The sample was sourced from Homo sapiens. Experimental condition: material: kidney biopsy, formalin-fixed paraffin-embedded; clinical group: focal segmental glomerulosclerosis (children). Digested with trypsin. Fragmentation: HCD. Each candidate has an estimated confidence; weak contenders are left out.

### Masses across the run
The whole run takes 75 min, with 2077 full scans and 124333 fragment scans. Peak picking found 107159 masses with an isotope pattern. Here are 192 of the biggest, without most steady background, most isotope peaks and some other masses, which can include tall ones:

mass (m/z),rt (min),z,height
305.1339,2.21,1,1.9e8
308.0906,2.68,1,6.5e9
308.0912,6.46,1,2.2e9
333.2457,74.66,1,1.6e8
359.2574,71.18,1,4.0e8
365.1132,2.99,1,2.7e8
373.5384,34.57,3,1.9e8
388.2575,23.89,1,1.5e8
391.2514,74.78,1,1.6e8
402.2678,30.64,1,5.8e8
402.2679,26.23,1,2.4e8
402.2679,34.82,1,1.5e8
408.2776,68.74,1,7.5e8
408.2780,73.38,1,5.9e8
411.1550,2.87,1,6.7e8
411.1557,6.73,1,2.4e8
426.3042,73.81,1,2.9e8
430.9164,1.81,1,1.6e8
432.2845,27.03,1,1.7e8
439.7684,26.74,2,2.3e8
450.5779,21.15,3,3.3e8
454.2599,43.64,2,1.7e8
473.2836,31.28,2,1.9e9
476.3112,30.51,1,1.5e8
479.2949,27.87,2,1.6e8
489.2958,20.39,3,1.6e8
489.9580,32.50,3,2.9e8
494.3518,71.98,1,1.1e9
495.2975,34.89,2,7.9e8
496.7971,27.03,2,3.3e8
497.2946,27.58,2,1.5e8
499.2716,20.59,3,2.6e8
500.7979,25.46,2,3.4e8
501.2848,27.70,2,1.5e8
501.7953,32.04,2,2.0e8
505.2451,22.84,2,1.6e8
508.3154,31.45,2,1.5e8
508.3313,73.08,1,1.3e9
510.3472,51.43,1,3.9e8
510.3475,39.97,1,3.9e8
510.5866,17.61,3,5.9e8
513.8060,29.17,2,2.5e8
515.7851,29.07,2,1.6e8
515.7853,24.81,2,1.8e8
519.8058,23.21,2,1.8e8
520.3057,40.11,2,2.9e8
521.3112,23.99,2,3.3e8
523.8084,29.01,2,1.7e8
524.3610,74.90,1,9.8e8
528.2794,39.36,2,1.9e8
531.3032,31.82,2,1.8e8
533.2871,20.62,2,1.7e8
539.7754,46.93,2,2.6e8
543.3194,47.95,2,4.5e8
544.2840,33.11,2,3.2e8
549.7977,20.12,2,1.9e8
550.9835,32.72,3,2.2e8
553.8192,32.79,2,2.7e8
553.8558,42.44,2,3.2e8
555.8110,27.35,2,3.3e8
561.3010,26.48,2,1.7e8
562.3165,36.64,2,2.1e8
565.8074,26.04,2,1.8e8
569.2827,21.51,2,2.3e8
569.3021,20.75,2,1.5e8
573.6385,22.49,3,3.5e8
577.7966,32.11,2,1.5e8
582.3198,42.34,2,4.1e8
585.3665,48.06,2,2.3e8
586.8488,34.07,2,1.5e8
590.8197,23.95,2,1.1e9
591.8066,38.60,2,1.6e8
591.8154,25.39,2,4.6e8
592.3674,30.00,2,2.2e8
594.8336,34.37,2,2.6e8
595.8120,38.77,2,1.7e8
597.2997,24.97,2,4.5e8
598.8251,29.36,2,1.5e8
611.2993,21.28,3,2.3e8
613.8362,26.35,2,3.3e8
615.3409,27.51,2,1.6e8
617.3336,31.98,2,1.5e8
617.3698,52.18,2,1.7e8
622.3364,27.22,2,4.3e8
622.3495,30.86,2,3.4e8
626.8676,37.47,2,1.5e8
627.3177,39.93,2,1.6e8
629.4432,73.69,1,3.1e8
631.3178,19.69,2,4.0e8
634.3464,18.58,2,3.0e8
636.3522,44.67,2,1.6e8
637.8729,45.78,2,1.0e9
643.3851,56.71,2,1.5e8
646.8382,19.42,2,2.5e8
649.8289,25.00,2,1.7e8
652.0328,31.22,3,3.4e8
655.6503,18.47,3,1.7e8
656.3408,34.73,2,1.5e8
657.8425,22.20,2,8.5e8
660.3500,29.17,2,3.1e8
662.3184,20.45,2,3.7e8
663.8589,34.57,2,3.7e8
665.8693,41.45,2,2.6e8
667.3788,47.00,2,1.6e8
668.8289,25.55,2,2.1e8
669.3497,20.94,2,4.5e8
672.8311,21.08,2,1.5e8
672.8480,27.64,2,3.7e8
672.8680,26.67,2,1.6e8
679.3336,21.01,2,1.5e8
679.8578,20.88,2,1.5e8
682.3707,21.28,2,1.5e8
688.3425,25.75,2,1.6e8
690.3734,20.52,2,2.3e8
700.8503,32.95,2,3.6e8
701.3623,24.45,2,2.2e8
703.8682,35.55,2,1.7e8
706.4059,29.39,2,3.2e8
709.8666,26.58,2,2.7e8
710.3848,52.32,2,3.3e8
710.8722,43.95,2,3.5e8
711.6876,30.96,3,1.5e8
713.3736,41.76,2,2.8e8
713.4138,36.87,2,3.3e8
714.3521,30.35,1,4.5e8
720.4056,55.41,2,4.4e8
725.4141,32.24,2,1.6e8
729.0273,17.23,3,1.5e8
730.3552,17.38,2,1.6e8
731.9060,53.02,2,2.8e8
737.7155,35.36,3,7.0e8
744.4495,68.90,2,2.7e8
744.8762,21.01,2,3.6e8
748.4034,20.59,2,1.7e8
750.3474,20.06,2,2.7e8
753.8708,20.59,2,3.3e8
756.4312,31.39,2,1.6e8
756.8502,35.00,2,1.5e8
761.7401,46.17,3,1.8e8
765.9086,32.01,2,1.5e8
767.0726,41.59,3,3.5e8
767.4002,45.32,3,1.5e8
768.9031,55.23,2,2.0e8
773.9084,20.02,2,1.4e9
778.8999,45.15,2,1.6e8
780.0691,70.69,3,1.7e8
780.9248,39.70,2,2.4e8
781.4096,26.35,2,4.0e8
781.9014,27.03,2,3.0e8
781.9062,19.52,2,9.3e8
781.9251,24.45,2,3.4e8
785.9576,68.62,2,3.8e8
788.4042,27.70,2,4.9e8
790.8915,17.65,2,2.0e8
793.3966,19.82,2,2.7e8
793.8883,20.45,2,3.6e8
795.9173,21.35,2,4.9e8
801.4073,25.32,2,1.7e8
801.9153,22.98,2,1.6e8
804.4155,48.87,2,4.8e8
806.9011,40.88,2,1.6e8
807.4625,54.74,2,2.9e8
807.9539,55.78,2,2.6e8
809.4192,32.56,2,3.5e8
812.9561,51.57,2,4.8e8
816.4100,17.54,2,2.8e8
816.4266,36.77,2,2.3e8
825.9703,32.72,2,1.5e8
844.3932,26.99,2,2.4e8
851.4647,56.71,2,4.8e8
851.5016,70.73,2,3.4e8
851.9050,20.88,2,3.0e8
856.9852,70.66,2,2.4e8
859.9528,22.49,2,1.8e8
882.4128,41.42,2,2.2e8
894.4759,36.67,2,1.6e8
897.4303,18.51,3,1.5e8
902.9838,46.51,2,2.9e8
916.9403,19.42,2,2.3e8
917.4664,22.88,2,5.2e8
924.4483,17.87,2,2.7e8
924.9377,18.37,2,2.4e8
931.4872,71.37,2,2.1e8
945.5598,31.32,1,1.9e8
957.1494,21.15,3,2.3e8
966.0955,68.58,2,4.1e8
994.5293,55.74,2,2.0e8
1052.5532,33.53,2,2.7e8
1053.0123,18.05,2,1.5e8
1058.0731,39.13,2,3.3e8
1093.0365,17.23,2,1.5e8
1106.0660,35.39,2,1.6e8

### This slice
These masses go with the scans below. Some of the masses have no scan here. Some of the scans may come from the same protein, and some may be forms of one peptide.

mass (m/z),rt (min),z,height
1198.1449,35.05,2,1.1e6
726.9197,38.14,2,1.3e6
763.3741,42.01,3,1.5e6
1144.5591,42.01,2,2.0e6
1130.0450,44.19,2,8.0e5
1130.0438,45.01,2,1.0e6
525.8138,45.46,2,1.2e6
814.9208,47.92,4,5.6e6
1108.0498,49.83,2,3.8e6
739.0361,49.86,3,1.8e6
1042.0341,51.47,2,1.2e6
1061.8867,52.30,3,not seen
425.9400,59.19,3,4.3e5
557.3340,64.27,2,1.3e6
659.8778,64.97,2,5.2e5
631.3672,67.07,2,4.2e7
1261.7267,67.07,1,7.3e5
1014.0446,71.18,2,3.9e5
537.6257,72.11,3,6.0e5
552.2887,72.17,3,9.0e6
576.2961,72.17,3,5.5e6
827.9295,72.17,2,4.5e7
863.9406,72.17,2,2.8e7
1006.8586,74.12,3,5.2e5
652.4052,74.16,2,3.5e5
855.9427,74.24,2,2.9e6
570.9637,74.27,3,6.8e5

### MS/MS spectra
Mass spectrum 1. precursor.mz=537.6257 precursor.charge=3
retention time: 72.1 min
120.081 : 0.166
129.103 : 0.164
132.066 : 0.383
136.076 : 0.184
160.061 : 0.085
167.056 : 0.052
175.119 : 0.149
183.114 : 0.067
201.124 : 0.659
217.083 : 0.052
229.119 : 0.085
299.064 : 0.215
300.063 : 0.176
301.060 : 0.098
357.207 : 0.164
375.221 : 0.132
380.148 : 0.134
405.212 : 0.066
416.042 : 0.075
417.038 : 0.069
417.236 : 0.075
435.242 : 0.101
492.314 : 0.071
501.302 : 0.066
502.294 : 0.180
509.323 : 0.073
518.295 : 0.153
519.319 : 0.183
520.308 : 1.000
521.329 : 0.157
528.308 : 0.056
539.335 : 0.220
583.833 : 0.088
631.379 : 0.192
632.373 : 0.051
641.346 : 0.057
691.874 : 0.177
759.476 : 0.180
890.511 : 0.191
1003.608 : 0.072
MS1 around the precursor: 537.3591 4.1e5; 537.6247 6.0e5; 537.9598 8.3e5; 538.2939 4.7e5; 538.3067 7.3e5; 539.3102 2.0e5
Annotation:
175.119 y1+ +R
405.212 y3+ +TE
518.295 y4+ +L
631.379 y5+ +I
759.476 y6+ +K
890.511 y7+ +M
1003.608 y8+ +L
502.294 y8++
583.833 y9++ +Y
641.346 y10++ +D
691.874 y11++ +T
229.119 b2+ +DL
201.124 a2+
380.148 int TDY
136.076 Y immonium
Top candidate: DLTDYLMKILTER
How sure: 0.99
Source protein: Actin, cytoplasmic 2 (ACTG1, P63261) (or a close relative)

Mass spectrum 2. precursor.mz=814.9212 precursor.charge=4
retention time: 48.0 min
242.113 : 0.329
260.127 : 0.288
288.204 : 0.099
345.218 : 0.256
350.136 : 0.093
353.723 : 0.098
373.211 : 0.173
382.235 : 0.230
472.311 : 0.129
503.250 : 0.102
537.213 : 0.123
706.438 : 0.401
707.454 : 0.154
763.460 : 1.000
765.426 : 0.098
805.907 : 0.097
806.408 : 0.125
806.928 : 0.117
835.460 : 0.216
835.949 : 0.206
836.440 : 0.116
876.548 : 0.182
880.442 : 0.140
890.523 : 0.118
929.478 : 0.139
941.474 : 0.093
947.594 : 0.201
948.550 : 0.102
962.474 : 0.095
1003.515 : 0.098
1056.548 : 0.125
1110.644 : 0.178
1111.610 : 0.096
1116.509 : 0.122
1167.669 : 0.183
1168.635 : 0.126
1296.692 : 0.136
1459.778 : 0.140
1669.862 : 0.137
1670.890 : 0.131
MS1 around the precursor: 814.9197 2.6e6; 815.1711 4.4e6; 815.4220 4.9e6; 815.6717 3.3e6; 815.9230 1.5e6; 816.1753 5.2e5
Annotation:
288.204 y2+ +LR
763.460 y6+
382.235 y6++
876.548 y7+ +L
947.594 y8+ +A
1110.644 y9+ +Y
1167.669 y10+ +G
1459.778 y12+ +YE
835.460 y14++ +PI
260.127 b3+ +TTG
373.211 b4+ +I
242.113 b3-H2O+
345.218 a4+
350.136 int YEG
503.250 int PIYE
Top candidate: TTGIVM[+15.9949]DSGDGVTHTVPIYEGYALPH[+57.0215]AILR
How sure: 0.35
Source protein: Actin, cytoplasmic 2 (ACTG1, P63261) (or a close relative), if the peptide is right

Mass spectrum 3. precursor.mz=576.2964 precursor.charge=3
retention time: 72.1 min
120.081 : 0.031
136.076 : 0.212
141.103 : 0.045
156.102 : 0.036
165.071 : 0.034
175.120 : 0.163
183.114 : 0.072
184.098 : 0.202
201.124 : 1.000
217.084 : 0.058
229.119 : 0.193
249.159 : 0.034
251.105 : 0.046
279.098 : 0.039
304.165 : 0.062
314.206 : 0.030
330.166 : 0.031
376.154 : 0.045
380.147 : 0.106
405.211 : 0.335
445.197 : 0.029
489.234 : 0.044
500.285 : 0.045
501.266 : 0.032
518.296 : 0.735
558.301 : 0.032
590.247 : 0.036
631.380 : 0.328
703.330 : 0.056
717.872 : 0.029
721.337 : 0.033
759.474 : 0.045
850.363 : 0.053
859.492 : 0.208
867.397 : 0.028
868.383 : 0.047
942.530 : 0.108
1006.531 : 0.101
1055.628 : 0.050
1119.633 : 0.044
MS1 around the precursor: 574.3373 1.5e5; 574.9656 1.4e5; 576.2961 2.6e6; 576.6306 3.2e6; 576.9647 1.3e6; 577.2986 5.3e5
Compared with scan 1, the neutral mass is about 116.01 Da heavier. Shared peaks include scan 1's b2+, y1+, y3+, y4+ and y5+. Moved by the same mass: that scan's y7+ to 1006.531.
Annotation:
175.120 y1+ +R
304.165 y2+ +E
405.211 y3+ +T
518.296 y4+ +L
631.380 y5+ +I
859.492 y6+ +K[+100.0160]
1006.531 y7+ +M[+15.9949]
229.119 b2+ +DL
330.166 b3+ +T
445.197 b4+ +D
721.337 b6+ +YL
868.383 b7+ +M[+15.9949]
500.285 y4-H2O+
501.266 y4-NH3+
942.530 y7-CH4SO+
590.247 b5-H2O+
703.330 b6-H2O+
850.363 b7-H2O+
201.124 a2+
217.084 int TD
251.105 int DY-CO
279.098 int DY
376.154 int M[+15.9949]K[+100.0160]
380.147 int TDY
136.076 Y immonium
Top candidate: DLTDYLM[+15.9949]K[+100.0160]ILTER
How sure: 0.90
Source protein: Actin, cytoplasmic 2 (ACTG1, P63261) (or a close relative)

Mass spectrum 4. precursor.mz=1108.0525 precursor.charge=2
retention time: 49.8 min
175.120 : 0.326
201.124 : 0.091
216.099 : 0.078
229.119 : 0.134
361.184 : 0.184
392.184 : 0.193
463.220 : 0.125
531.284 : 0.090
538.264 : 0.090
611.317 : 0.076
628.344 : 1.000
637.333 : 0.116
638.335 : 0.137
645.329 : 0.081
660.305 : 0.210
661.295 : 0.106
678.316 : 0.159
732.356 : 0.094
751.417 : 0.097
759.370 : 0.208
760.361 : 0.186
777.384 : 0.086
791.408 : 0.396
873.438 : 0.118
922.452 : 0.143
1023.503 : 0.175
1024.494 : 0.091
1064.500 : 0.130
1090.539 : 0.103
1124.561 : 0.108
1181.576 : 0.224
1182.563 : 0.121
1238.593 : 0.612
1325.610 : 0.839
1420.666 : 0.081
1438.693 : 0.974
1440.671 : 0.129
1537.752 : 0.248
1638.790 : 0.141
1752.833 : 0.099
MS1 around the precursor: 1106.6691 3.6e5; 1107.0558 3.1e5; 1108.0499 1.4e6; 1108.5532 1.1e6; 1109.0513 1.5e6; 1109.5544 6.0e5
Annotation:
175.120 y1+ +R
361.184 y3+ +AD
531.284 y5+ +GI
628.344 y6+ +P
791.408 y7+ +Y
922.452 y8+ +M
1023.503 y9+ +T
1124.561 y10+ +T
1181.576 y11+ +G
1238.593 y12+ +G
1325.610 y13+ +S
1438.693 y14+ +L
1537.752 y15+ +V
1638.790 y16+ +T
1752.833 y17+ +N
229.119 b2+ +DL
392.184 b3+ +Y
463.220 b4+ +A
678.316 b6+ +NT
777.384 b7+ +V
611.317 y6-NH3+
1420.666 y14-H2O+
660.305 b6-H2O+
661.295 b6-NH3+
759.370 b7-H2O+
760.361 b7-NH3+
873.438 b8-NH3+
201.124 a2+
216.099 int NT
Top candidate: DLYANTVLSGGTTMYPGIADR
How sure: 0.99
Source protein: Actin, cytoplasmic 2 (ACTG1, P63261) (or a close relative)

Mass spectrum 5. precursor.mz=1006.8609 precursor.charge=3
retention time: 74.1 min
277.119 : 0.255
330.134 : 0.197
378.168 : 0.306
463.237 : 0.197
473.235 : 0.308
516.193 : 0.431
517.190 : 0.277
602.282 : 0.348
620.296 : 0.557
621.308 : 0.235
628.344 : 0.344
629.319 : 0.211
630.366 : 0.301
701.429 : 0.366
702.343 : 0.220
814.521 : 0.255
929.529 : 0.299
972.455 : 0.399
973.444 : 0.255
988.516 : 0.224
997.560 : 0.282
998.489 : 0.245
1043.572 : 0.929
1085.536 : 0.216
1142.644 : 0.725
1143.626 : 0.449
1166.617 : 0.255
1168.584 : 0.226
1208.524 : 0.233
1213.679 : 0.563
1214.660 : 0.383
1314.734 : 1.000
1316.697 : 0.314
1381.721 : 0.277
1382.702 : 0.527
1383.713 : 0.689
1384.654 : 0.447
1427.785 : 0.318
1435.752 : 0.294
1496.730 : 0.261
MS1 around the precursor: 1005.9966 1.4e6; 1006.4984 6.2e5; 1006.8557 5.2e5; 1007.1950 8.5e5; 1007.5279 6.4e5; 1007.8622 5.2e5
Annotation:
701.429 y6+
929.529 y8+ +DI
1043.572 y9+ +N
1142.644 y10+ +V
1213.679 y11+ +A
1314.734 y12+ +T
277.119 b2+ +FE
378.168 b3+ +T
620.296 b5+ +LE
1208.524 b10+
473.235 b4-H2O+
602.282 b5-H2O+
Top candidate: FETLEPEM[+15.9949]NTLAAQITAVNDIAEQLLK
How sure: 0.90
Source protein: Spectrin beta chain, non-erythrocytic 2 (SPTBN2, O15020)

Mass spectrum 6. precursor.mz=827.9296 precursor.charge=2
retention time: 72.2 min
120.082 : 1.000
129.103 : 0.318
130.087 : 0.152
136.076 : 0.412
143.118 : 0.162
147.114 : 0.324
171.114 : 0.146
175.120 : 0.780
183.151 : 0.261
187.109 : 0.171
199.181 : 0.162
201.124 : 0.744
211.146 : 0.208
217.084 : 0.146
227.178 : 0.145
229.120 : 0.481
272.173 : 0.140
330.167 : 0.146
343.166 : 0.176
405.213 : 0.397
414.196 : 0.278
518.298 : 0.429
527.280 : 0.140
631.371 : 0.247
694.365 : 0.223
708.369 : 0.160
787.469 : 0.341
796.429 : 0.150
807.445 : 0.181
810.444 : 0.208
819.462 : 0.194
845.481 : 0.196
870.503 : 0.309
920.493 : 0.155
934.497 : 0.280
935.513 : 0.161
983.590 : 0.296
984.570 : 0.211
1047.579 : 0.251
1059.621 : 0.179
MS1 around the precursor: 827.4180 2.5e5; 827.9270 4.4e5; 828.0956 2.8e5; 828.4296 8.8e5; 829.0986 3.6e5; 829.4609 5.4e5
Compared with scan 1, this peptide measures about 43.99 Da heavier. The peaks in common include that scan's b2+, y1+, y3+, y4+ and y5+. Shifted by that mass: scan 1's y7+ to 934.497, y8+ to 1047.579.
Annotation:
175.120 y1+ +R
405.213 y3+ +TE
518.298 y4+ +L
631.371 y5+ +I
787.469 y6+ +K[+27.9949]
934.497 y7+ +M[+15.9949]
1047.579 y8+ +L
229.120 b2+ +DL
330.167 b3+ +T
870.503 y7-CH4SO+
983.590 y8-CH4SO+
201.124 a2+
199.181 int IL-CO
217.084 int TD
227.178 int IL
136.076 Y immonium
Top candidate: DLTDYLM[+15.9949]K[+27.9949]ILTER
How sure: 0.90
Source protein: Actin, cytoplasmic 2 (ACTG1, P63261) (or a close relative)

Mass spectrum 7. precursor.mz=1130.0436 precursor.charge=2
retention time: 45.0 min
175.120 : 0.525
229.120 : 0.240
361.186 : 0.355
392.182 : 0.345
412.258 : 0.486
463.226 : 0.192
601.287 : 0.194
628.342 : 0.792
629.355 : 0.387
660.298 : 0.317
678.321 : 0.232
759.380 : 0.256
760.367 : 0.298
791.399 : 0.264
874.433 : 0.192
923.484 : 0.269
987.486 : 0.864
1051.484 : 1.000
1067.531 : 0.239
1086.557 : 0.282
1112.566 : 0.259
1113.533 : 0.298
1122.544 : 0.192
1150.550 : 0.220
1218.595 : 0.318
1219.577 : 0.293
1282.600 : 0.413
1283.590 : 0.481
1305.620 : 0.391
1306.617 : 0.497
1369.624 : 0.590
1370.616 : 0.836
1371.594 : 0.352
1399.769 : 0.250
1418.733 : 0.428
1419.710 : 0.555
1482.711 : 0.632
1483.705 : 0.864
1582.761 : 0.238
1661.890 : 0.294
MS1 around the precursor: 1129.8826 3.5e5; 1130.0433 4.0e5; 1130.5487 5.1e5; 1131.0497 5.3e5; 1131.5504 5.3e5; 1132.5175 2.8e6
Annotation:
175.120 y1+ +R
361.186 y3+ +AD
628.342 y6+ +PGI
791.399 y7+ +Y
1282.600 y12+
1369.624 y13+ +S
1482.711 y14+ +L
229.120 b2+ +DL
392.182 b3+ +Y
463.226 b4+ +A
678.321 b6+ +NT
1150.550 y10-H2O+
1305.620 y13-CH4SO+
660.298 b6-H2O+
759.380 b7-H2O+
760.367 b7-NH3+
1306.617 y13-CH4SO+ isotope
1370.616 y13+ isotope
1483.705 y14+ isotope
Top candidate: DLYANTVLSGGTT[+27.9949]M[+15.9949]YPGIADR
How sure: 0.40
Alternatives: DLYANTVLSGGT[+27.9949]TM[+15.9949]YPGIADR (confidence 0.40)
The fragments leave the site open.
Source protein: Actin, cytoplasmic 2 (ACTG1, P63261) (or a close relative)

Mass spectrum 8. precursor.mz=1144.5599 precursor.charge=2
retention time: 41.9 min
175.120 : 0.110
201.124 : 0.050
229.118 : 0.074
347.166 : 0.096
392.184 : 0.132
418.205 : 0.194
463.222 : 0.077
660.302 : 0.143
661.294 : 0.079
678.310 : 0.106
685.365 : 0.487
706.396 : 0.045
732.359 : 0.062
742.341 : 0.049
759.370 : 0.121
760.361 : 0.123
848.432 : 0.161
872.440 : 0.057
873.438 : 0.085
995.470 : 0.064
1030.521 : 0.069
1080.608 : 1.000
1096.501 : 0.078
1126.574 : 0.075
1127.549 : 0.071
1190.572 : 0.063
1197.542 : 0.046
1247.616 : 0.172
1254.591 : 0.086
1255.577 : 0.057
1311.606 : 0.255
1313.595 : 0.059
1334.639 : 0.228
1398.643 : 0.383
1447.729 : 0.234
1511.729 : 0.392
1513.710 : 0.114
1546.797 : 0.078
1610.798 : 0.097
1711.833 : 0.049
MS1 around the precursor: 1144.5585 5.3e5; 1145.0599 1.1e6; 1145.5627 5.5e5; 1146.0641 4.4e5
Relative to scan 4, the neutral mass is about 73.01 Da heavier. Recurring here: that scan's b2+, b3+, b4+, b6+ and y1+. Shifted by that mass: scan 4's y8+ to 995.470, y9+ to 1096.501, y11+ to 1254.591, y12+ to 1311.606, y13+ to 1398.643.
Annotation:
175.120 y1+ +R
347.166 y2+ +D[+57.0215]
418.205 y3+ +A
685.365 y6+ +PGI
848.432 y7+ +Y
995.470 y8+ +M[+15.9949]
1096.501 y9+ +T
1197.542 y10+ +T
1254.591 y11+ +G
1311.606 y12+ +G
1398.643 y13+ +S
1511.729 y14+ +L
1610.798 y15+ +V
1711.833 y16+ +T
229.118 b2+ +DL
392.184 b3+ +Y
463.222 b4+ +A
678.310 b6+ +NT
1247.616 y12-CH4SO+
1334.639 y13-CH4SO+
1447.729 y14-CH4SO+
1546.797 y15-CH4SO+
660.302 b6-H2O+
661.294 b6-NH3+
759.370 b7-H2O+
760.361 b7-NH3+
872.440 b8-H2O+
873.438 b8-NH3+
201.124 a2+
Top candidate: DLYANTVLSGGTTM[+15.9949]YPGIAD[+57.0215]R
How sure: 0.90
Source protein: Actin, cytoplasmic 2 (ACTG1, P63261) (or a close relative)

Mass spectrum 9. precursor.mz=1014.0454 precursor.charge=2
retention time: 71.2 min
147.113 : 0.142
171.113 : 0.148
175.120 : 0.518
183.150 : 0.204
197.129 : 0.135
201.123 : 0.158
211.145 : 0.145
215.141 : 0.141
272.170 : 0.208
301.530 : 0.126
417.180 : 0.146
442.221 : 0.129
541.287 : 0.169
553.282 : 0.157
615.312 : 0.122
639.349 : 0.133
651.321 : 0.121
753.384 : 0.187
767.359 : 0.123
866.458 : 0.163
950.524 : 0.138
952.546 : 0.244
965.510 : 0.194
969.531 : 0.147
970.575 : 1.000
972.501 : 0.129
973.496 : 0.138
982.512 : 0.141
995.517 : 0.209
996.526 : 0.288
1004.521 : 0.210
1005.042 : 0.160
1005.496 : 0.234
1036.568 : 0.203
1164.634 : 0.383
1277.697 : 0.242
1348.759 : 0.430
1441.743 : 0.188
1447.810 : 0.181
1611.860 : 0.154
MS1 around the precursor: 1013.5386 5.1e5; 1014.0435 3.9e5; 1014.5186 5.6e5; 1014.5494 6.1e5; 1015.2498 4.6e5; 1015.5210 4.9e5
Annotation:
175.120 y1+ +R
553.282 y5+
753.384 y7+ +SL
866.458 y8+ +L
1036.568 y10+ +AV
1164.634 y11+ +Q
1277.697 y12+ +I
1348.759 y13+ +A
1447.810 y14+ +V
417.180 b4+
615.312 b6-CH4SO+
973.496 b9-H2O+
171.113 a2+
1005.042 prec-H2O++
Top candidate: TPAM[+15.9949]YVAIQAVLSLYASGR
How sure: 0.80
Alternatives: TP[+15.9949]AMYVAIQAVLSLYASGR (confidence 0.20)
The fragments leave the site open.
Source protein: Actin, cytoplasmic 2 (ACTG1, P63261) (or a close relative)

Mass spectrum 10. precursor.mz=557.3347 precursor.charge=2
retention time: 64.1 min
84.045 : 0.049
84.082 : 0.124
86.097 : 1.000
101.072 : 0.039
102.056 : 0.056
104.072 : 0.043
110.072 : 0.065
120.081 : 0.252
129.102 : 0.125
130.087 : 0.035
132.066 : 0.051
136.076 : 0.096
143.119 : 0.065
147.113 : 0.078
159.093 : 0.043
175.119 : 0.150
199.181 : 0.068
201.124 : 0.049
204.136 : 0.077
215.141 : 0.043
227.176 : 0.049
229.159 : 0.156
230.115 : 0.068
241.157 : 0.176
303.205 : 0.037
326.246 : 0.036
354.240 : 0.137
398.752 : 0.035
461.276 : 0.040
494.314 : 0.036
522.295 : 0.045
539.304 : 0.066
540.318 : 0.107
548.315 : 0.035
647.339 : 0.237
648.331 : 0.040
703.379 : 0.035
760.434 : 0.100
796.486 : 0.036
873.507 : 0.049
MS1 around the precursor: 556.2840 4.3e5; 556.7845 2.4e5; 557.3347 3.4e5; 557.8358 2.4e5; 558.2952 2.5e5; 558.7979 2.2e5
Annotation:
147.113 y1+ +K
204.136 y2+ +G
303.205 y3+ +V
461.276 y5+ +SA
647.339 y7+ +GE
760.434 y8+ +L
873.507 y9+ +L
241.157 b2+ +[+27.9949]-LV
354.240 b3+ +L
129.102 y1-H2O+
130.087 y1-NH3+
326.246 a3+
199.181 int LL-CO
227.176 int LL
84.045 E-H2O immonium
84.082 K-NH3 immonium
86.097 L/I immonium
102.056 E immonium
Top candidate: [+27.9949]-LVLLGESAVGK
How sure: 0.85
Source protein: Ras-related protein Rab-5C (RAB5C, P51148) (or a close relative)

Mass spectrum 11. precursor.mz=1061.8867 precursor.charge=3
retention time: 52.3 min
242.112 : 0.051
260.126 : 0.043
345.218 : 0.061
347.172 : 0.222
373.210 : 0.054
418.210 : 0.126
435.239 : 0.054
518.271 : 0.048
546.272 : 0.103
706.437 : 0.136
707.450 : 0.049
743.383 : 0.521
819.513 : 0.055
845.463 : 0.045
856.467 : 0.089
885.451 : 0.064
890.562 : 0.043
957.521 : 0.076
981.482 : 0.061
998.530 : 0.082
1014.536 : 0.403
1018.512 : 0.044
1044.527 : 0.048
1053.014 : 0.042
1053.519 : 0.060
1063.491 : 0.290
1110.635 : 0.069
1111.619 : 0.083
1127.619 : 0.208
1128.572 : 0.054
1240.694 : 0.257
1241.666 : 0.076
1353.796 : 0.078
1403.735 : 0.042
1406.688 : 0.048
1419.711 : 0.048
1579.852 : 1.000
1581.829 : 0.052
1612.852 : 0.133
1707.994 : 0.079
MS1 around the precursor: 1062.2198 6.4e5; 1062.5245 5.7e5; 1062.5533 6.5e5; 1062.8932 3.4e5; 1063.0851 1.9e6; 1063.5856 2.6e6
Annotation:
706.437 y6+
819.513 y7+ +L
890.562 y8+ +A
1110.635 y10+ +GY
856.467 y15++
260.126 b3+ +TTG
373.210 b4+ +I
242.112 b3-H2O+
Top candidate: TTGIVMDSGDGVTHTVPIYEGYALPHAILR
How sure: 0.60
Source protein: Actin, cytoplasmic 2 (ACTG1, P63261) (or a close relative), if the peptide is right

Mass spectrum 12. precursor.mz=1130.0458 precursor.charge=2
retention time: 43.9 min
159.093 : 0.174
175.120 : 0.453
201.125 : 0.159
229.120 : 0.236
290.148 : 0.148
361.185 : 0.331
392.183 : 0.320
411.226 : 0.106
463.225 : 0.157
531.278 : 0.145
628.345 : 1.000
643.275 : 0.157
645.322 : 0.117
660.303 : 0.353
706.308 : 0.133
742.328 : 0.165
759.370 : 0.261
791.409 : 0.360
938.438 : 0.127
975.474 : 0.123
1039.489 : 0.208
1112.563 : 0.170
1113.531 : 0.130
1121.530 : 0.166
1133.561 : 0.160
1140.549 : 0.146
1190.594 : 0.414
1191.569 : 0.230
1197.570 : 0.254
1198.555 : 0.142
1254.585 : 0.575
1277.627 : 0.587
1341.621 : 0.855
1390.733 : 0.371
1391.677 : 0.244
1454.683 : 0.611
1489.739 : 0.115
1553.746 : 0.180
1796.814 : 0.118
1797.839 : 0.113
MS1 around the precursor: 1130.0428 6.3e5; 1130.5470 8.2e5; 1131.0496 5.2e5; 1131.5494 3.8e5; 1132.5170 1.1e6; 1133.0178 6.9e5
Relative to scan 8, this peptide measures about 29.03 Da lighter. The peaks in common include scan 8's b2+, b3+, b4+ and y1+.
Annotation:
175.120 y1+ +R
290.148 y2+ +D
361.185 y3+ +A
628.345 y6+ +PGI
791.409 y7+ +Y
938.438 y8+ +M[+15.9949]
1039.489 y9+ +T
1140.549 y10+ +T
1197.570 y11+ +G
1254.585 y12+ +G
1341.621 y13+ +S
1454.683 y14+ +L
229.120 b2+ +DL
392.183 b3+ +Y
463.225 b4+ +A
706.308 b6+ +NT[+27.9949]
1133.561 y11-CH4SO+
1190.594 y12-CH4SO+
201.125 a2+
1121.530 prec-NH3++
Top candidate: DLYANT[+27.9949]VLSGGTTM[+15.9949]YPGIADR
How sure: 0.85
Source protein: Actin, cytoplasmic 2 (ACTG1, P63261) (or a close relative)

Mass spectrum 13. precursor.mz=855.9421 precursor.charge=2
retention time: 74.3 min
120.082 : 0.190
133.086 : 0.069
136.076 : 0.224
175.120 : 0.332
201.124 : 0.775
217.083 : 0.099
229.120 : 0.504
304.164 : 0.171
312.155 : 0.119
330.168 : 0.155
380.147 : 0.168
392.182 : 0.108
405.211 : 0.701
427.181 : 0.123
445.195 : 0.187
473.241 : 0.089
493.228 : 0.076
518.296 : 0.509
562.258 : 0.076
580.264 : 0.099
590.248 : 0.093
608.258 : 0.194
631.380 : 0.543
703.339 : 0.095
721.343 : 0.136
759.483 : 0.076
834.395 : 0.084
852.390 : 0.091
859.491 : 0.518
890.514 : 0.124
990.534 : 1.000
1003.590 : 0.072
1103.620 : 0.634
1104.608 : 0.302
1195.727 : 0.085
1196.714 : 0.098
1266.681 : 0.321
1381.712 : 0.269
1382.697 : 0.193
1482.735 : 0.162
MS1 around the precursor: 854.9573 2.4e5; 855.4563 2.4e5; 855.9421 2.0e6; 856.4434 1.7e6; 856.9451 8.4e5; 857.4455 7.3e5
Compared with scan 3, this peptide measures about 16.00 Da lighter. The peaks in common include scan 3's b4+, b6+, y1+, y2+, y3+, y4+, y5+ and y6+. Moved by the same mass: scan 3's b7+ to 852.390, y7+ to 990.534.
Annotation:
175.120 y1+ +R
304.164 y2+ +E
405.211 y3+ +T
518.296 y4+ +L
631.380 y5+ +I
859.491 y6+ +K[+100.0160]
990.534 y7+ +M
1103.620 y8+ +L
1266.681 y9+ +Y
1381.712 y10+ +D
229.120 b2+ +DL
330.168 b3+ +T
445.195 b4+ +D
608.258 b5+ +Y
721.343 b6+ +L
852.390 b7+ +M
312.155 b3-H2O+
427.181 b4-H2O+
590.248 b5-H2O+
703.339 b6-H2O+
201.124 a2+
580.264 a5+
217.083 int TD
380.147 int TDY
392.182 int DYL
493.228 int LTDY
136.076 Y immonium
Top candidate: DLTDYLMK[+100.0160]ILTER
How sure: 0.90
Source protein: Actin, cytoplasmic 2 (ACTG1, P63261) (or a close relative)

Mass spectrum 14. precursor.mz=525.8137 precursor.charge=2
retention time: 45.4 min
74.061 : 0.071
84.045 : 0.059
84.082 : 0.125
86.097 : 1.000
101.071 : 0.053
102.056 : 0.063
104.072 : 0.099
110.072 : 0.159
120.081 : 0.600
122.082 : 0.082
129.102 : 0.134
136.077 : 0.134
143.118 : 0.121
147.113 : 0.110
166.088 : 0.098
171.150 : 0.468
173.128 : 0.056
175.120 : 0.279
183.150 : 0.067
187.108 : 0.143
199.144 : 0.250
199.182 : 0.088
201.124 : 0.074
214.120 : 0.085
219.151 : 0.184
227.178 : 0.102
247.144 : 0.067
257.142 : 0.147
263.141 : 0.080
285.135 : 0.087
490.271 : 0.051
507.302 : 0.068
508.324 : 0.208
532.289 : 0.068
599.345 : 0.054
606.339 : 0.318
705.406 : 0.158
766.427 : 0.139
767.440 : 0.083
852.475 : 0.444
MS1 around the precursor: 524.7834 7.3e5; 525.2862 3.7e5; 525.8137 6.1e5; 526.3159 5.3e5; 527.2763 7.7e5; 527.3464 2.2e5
Annotation:
175.120 y1+ +R
606.339 y5+
705.406 y6+ +V
852.475 y7+ +F
199.144 b2+ +VV
532.289 y4-NH3+
171.150 a2+
219.151 int VF-CO
247.144 int VF
86.097 L/I immonium
120.081 F immonium
Top candidate: VVFVGNFLR
How sure: 0.99
Source protein: Pantothenate kinase 1 (PANK1, Q8TE04) (or a close relative)

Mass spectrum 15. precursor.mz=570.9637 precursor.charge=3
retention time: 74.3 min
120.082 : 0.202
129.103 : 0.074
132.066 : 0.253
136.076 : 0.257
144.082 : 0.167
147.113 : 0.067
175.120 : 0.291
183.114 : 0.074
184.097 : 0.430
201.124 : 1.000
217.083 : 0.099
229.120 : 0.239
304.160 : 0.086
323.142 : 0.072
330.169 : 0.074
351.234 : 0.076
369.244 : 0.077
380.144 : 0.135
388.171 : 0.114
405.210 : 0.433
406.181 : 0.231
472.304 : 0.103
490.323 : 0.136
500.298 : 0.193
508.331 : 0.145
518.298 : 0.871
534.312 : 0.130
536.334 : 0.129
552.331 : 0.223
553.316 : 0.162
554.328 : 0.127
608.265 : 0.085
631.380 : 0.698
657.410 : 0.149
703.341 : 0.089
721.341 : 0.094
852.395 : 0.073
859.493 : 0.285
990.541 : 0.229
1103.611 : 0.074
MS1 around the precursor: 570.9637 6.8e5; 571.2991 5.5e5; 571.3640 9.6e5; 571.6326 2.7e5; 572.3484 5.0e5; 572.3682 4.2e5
The same neutral mass as scan 13, in a different charge state and at about the same time. Shared peaks include that scan's y1+, y2+, y3+, y4+, y5+, y6+, y7+ and y8+.
Annotation:
175.120 y1+ +R
304.160 y2+ +E
405.210 y3+ +T
518.298 y4+ +L
631.380 y5+ +I
859.493 y6+ +K[+100.0160]
990.541 y7+ +M
1103.611 y8+ +L
229.120 b2+ +DL
330.169 b3+ +T
608.265 b5+ +DY
721.341 b6+ +L
852.395 b7+ +M
703.341 b6-H2O+
201.124 a2+
217.083 int TD
136.076 Y immonium
Top candidate: DLTDYLMK[+100.0160]ILTER
How sure: 0.90
Source protein: Actin, cytoplasmic 2 (ACTG1, P63261) (or a close relative)

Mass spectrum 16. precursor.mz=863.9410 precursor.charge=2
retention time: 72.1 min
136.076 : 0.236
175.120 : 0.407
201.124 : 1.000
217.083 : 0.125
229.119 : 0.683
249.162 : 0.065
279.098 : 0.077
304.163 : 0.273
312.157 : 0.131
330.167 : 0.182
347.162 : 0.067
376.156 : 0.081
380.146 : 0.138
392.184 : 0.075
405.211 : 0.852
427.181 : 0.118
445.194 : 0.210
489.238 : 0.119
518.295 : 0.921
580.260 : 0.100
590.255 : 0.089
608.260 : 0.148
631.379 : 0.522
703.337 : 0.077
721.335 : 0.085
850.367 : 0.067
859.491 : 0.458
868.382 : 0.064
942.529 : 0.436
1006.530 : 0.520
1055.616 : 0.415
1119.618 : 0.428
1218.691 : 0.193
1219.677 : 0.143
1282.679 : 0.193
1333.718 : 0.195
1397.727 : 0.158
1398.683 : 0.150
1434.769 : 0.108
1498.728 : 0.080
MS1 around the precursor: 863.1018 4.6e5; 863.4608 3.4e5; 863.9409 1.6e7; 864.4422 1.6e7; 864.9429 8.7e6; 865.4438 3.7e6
The same neutral mass as scan 3, in a different charge state and at about the same time. Recurring here: that scan's b7+, y1+, y2+, y3+, y4+, y5+, y6+ and y7+.
Annotation:
175.120 y1+ +R
304.163 y2+ +E
405.211 y3+ +T
518.295 y4+ +L
631.379 y5+ +I
859.491 y6+ +K[+100.0160]
1006.530 y7+ +M[+15.9949]
1119.618 y8+ +L
1282.679 y9+ +Y
229.119 b2+ +DL
330.167 b3+ +T
445.194 b4+ +D
608.260 b5+ +Y
868.382 b7+ +LM[+15.9949]
942.529 y7-CH4SO+
1055.616 y8-CH4SO+
312.157 b3-H2O+
427.181 b4-H2O+
703.337 b6-H2O+
850.367 b7-H2O+
201.124 a2+
580.260 a5+
217.083 int TD
279.098 int DY
376.156 int M[+15.9949]K[+100.0160]
380.146 int TDY
392.184 int DYL
489.238 int LM[+15.9949]K[+100.0160]
136.076 Y immonium
Top candidate: DLTDYLM[+15.9949]K[+100.0160]ILTER
How sure: 0.90
Source protein: Actin, cytoplasmic 2 (ACTG1, P63261) (or a close relative)

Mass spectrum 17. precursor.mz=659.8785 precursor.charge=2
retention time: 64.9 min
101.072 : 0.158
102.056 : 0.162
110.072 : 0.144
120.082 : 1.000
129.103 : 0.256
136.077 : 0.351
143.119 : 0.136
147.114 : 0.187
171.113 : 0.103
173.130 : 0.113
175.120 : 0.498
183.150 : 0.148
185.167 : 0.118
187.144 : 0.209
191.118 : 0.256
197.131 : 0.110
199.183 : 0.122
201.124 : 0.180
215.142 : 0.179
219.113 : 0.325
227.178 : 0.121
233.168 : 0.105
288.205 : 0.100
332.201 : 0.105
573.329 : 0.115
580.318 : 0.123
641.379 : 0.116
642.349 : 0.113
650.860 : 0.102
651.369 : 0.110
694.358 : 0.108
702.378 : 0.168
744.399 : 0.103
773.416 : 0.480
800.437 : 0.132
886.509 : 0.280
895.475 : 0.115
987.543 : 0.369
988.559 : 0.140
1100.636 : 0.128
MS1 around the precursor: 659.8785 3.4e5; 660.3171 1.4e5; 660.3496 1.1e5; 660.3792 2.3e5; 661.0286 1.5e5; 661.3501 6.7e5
Annotation:
175.120 y1+ +R
288.205 y2+ +L
573.329 y4+ +D[+57.0215]I
702.378 y5+ +E
773.416 y6+ +A
886.509 y7+ +L
987.543 y8+ +T
1100.636 y9+ +L
219.113 b2+ +AF
332.201 b3+ +L
191.118 a2+
650.860 prec-H2O++
651.369 prec-NH3++
187.144 int LT-CO
197.131 int LT-H2O
199.183 int IL-CO
215.142 int LT
227.178 int IL
102.056 E immonium
120.082 F immonium
Top candidate: AFLTLAED[+57.0215]ILR
How sure: 0.65
Alternatives: AFLTLAE[+57.0215]DILR (confidence 0.10)
The fragments leave the site open.
Source protein: Ras-related protein Rab-10 (RAB10, P61026), if the peptide is right

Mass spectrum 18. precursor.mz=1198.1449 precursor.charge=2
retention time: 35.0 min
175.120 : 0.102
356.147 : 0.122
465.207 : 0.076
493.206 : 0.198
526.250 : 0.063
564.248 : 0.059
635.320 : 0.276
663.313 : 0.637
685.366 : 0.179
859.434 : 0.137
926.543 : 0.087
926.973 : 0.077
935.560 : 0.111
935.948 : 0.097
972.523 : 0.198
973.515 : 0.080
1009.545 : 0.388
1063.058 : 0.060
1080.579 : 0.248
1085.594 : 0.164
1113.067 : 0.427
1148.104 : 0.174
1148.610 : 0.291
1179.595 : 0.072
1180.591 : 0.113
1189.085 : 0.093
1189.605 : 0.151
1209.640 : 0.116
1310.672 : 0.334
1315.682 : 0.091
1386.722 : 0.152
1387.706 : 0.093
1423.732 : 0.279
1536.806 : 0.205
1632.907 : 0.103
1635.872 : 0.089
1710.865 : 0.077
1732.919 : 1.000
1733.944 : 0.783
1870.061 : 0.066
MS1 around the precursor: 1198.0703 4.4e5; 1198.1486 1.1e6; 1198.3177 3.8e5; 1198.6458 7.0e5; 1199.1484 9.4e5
Annotation:
175.120 y1+ +R
685.366 y5+
1009.545 y8+ +PLN
1080.579 y9+ +A
1209.640 y10+ +E
1310.672 y11+ +T
1423.732 y12+ +L
1113.067 y19++
1148.610 y20++ +A
526.250 b5+
663.313 b6+ +H
859.434 b8+ +PV
972.523 b9+ +L
1085.594 b10+ +L
1315.682 b12+ +TE
1386.722 b13+ +A
635.320 a6+
1189.605 prec-NH3++
356.147 int PEE
493.206 int PEEH
Top candidate: VAPEEHPVLLTEAPLNPK[+100.0160]ANR
How sure: 0.85
Source protein: Actin, cytoplasmic 2 (ACTG1, P63261) (or a close relative)

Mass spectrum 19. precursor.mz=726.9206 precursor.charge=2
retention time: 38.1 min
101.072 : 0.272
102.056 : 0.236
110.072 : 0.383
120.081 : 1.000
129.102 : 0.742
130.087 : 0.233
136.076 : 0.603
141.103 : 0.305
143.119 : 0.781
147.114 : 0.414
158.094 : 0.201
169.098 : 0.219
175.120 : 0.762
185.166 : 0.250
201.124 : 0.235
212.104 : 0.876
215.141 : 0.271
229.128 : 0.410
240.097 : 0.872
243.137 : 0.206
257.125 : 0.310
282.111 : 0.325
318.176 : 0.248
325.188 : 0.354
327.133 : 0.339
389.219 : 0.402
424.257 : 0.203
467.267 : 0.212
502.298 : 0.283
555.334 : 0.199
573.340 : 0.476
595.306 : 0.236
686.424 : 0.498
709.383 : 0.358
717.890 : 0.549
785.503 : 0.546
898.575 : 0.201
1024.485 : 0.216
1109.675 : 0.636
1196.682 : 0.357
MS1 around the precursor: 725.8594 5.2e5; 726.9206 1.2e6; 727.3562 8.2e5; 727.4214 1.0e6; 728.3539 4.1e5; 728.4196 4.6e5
Annotation:
147.114 y1+ +K
318.176 y3+ +GN
389.219 y4+ +A
502.298 y5+ +L
573.340 y6+ +A
686.424 y7+ +I
785.503 y8+ +V
898.575 y9+ +I
1109.675 y11+ +PN
555.334 y11++
1196.682 y12+ +S
257.125 b2+ +[+57.0215]-QA
129.102 y1-H2O+
130.087 y1-NH3+
240.097 b2-NH3+
327.133 b3-NH3+
158.094 a1+
229.128 a2+
212.104 int PN
325.188 int PNI
424.257 int PNIV
101.072 Q immonium
Top candidate: [+57.0215]-QASPNIVIALAGNK
How sure: 0.70
Source protein: Ras-related protein Rab-5C (RAB5C, P51148), if the peptide is right

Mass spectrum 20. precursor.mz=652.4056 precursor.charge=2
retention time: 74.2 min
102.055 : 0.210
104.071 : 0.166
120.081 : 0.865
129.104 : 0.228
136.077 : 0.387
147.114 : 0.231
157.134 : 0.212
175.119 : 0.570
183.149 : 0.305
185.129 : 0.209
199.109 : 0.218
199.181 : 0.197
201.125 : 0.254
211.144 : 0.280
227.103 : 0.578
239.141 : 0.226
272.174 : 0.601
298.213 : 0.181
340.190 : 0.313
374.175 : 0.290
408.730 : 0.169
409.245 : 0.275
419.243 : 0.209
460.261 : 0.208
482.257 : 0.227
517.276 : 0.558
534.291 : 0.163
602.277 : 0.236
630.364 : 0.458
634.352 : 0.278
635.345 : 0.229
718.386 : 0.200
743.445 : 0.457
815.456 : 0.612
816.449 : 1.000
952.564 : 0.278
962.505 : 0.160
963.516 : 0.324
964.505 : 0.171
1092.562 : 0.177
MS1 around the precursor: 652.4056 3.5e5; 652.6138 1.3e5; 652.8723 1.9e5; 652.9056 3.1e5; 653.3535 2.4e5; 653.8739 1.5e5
Annotation:
175.119 y1+ +R
419.243 y3+ +PF
952.564 y8+
239.141 b2+ +[+27.9949]-LP
409.245 b4+ +LG
211.144 a2+
120.081 F immonium
Top candidate: [+27.9949]-LPLGLLLHPFR
How sure: 0.85
Source protein: Protein transport protein Sec24B (SEC24B, O95487)

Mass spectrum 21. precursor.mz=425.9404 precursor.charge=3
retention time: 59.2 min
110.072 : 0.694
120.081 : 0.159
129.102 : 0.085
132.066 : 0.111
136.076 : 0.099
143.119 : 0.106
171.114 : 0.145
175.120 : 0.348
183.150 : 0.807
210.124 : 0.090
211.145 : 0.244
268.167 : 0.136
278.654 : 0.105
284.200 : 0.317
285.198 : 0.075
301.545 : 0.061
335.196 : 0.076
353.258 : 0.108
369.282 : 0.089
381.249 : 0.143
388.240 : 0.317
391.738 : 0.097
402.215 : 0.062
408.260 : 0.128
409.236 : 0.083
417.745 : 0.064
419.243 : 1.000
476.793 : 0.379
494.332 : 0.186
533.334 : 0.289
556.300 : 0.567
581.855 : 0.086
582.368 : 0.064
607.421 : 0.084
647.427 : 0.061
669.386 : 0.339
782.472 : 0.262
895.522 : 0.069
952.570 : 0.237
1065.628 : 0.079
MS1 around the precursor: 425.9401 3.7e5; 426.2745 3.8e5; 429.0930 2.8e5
Compared with scan 20, the neutral mass is about 28.00 Da lighter. Recurring here: that scan's y1+, y3+ and y8+. Shifted by that mass: that scan's b2+ to 211.145, b4+ to 381.249.
Annotation:
175.120 y1+ +R
419.243 y3+ +PF
210.124 y3++
556.300 y4+ +H
278.654 y4++
669.386 y5+ +L
335.196 y5++
782.472 y6+ +L
391.738 y6++
952.570 y8+ +GL
476.793 y8++
533.334 y9++ +L
581.855 y10++ +P
388.240 y10+++
211.145 b2+ +LP
381.249 b4+ +LG
494.332 b5+ +L
607.421 b6+ +L
402.215 y3-NH3+
183.150 a2+
353.258 a4+
143.119 int LG-CO
171.114 int LG
268.167 int PLG
284.200 int LGL
110.072 H immonium
120.081 F immonium
Top candidate: LPLGLLLHPFR
How sure: 0.99
Source protein: Protein transport protein Sec24B (SEC24B, O95487)

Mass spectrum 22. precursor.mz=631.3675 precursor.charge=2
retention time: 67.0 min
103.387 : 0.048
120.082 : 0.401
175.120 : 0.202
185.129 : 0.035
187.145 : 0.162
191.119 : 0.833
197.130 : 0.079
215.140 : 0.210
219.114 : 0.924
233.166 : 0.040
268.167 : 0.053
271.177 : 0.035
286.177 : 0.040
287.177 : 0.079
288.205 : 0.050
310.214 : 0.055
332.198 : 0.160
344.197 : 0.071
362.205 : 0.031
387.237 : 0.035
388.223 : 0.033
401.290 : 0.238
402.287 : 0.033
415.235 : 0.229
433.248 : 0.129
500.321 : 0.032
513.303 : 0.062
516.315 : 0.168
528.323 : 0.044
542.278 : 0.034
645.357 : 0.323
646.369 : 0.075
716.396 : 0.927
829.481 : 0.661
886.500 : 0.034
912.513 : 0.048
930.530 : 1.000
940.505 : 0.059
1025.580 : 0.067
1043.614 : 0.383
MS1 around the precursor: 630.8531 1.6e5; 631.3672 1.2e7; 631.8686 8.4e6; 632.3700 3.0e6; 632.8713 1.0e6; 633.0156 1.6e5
Annotation:
175.120 y1+ +R
288.205 y2+ +L
401.290 y3+ +I
516.315 y4+ +D
645.357 y5+ +E
716.396 y6+ +A
829.481 y7+ +L
930.530 y8+ +T
1043.614 y9+ +L
219.114 b2+ +AF
332.198 b3+ +L
433.248 b4+ +T
271.177 y2-NH3+
912.513 y8-H2O+
513.303 y9-H2O++
528.323 b5-H2O+
191.119 a2+
185.129 int LA
187.145 int LT-CO
197.130 int LT-H2O
215.140 int LT
268.167 int TLA-H2O
286.177 int TLA
120.082 F immonium
Top candidate: AFLTLAEDILR
How sure: 0.99
Source protein: Ras-related protein Rab-10 (RAB10, P61026)

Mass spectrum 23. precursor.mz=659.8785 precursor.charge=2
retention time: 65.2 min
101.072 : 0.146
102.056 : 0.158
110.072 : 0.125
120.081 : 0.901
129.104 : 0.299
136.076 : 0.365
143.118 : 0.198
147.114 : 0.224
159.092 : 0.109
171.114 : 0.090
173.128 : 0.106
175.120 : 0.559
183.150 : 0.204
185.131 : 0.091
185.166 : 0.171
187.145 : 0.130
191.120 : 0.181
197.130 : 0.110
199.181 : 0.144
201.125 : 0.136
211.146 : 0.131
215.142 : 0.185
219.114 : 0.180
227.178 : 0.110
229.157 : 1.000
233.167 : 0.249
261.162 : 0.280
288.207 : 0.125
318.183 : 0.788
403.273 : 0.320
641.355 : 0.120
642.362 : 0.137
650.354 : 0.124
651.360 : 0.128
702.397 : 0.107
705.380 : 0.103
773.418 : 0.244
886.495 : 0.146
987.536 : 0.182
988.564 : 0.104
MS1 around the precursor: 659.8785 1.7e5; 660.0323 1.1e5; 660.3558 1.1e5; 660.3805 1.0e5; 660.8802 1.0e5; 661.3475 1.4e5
Annotation:
175.120 y1+ +R
288.207 y2+ +L
773.418 y6+
886.495 y7+ +L
987.536 y8+ +T
219.114 b2+ +AF
191.120 a2+
651.360 prec-NH3++
120.081 F immonium
Top candidate: AFLTLAE[+57.0215]DILR
How sure: 0.40
Alternatives: AFLTLAED[+57.0215]ILR (confidence 0.30)
The fragments leave the site open.
Source protein: Ras-related protein Rab-10 (RAB10, P61026), if the peptide is right

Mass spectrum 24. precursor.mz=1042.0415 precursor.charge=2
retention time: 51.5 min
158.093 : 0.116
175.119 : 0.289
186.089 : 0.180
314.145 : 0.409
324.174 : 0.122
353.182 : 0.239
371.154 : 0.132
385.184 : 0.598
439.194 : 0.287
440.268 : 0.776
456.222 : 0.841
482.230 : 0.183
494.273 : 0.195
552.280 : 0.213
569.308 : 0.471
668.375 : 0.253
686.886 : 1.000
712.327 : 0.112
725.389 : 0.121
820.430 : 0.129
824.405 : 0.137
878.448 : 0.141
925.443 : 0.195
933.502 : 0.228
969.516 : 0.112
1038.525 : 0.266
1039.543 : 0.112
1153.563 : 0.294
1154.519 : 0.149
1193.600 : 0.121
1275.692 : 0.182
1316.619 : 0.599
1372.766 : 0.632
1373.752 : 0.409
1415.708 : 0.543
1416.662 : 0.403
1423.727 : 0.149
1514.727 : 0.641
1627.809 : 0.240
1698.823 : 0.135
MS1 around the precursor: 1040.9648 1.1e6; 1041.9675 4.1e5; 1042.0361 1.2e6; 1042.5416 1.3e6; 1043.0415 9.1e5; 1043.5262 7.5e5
Annotation:
175.119 y1+ +R
494.273 y4+ +TFA
824.405 y7+ +NTD
925.443 y8+ +T
1038.525 y9+ +I
1153.563 y10+ +D
1316.619 y11+ +Y
1415.708 y12+ +V
1514.727 y13+ +V
1627.809 y14+ +I
186.089 b2+ +[+57.0215]-GA
314.145 b3+ +Q
385.184 b4+ +A
456.222 b5+ +A
569.308 b6+ +I
668.375 b7+ +V
439.194 b5-NH3+
552.280 b6-NH3+
158.093 a2+
Top candidate: [+57.0215]-GAQAAIVVYDITNTDTFAR
How sure: 0.75
Source protein: Ras-related protein Rab-5C (RAB5C, P51148), if the peptide is right

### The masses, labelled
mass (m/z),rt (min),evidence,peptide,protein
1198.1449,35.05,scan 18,VAPEEHPVLLTEAPLNPK[+100.0160]ANR,ACTG1 (or a close relative)
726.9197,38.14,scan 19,[+57.0215]-QASPNIVIALAGNK (uncertain),"RAB5C, if the peptide is right"
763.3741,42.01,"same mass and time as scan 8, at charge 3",DLYANTVLSGGTTM[+15.9949]YPGIAD[+57.0215]R,ACTG1 (or a close relative)
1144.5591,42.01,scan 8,DLYANTVLSGGTTM[+15.9949]YPGIAD[+57.0215]R,ACTG1 (or a close relative)
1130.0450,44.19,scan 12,DLYANT[+27.9949]VLSGGTTM[+15.9949]YPGIADR,ACTG1 (or a close relative)
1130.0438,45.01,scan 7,DLYANTVLSGGTT[+27.9949]M[+15.9949]YPGIADR (site uncertain),ACTG1 (or a close relative)
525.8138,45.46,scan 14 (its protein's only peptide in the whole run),VVFVGNFLR,PANK1 (or a close relative) (rests on one peptide)
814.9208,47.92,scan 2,TTGIVM[+15.9949]DSGDGVTHTVPIYEGYALPH[+57.0215]AILR (only a guess),"ACTG1 (or a close relative), if the peptide is right"
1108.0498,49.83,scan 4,DLYANTVLSGGTTMYPGIADR,ACTG1 (or a close relative)
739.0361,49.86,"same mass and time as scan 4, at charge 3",DLYANTVLSGGTTMYPGIADR,ACTG1 (or a close relative)
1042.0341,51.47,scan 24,[+57.0215]-GAQAAIVVYDITNTDTFAR (uncertain),"RAB5C, if the peptide is right"
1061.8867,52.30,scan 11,TTGIVMDSGDGVTHTVPIYEGYALPHAILR (uncertain),"ACTG1 (or a close relative), if the peptide is right"
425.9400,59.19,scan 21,LPLGLLLHPFR,SEC24B
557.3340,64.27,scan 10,[+27.9949]-LVLLGESAVGK,RAB5C (or a close relative)
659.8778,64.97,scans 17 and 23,AFLTLAED[+57.0215]ILR (uncertain),"RAB10, if the peptide is right"
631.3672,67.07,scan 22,AFLTLAEDILR,RAB10
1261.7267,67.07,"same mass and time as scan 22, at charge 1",AFLTLAEDILR,RAB10
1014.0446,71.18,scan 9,TPAM[+15.9949]YVAIQAVLSLYASGR (site uncertain),ACTG1 (or a close relative)
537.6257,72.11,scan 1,DLTDYLMKILTER,ACTG1 (or a close relative)
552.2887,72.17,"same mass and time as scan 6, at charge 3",DLTDYLM[+15.9949]K[+27.9949]ILTER,ACTG1 (or a close relative)
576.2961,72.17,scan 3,DLTDYLM[+15.9949]K[+100.0160]ILTER,ACTG1 (or a close relative)
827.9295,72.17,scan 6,DLTDYLM[+15.9949]K[+27.9949]ILTER,ACTG1 (or a close relative)
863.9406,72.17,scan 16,DLTDYLM[+15.9949]K[+100.0160]ILTER,ACTG1 (or a close relative)
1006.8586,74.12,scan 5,FETLEPEM[+15.9949]NTLAAQITAVNDIAEQLLK,SPTBN2
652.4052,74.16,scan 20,[+27.9949]-LPLGLLLHPFR,SEC24B
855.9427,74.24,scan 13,DLTDYLMK[+100.0160]ILTER,ACTG1 (or a close relative)
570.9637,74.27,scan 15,DLTDYLMK[+100.0160]ILTER,ACTG1 (or a close relative)

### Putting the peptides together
- Scans 1, 3, 4, 6, 7, 8, 9, 12, 13, 15, 16 and 18: 4 peptides of Actin, cytoplasmic 2 (ACTG1, P63261). These scans cover residues 96-116, 129-147, 184-196 and 292-312 of its 375 residues. Each could also come from a close relative. Scans 2 and 11 may belong here too.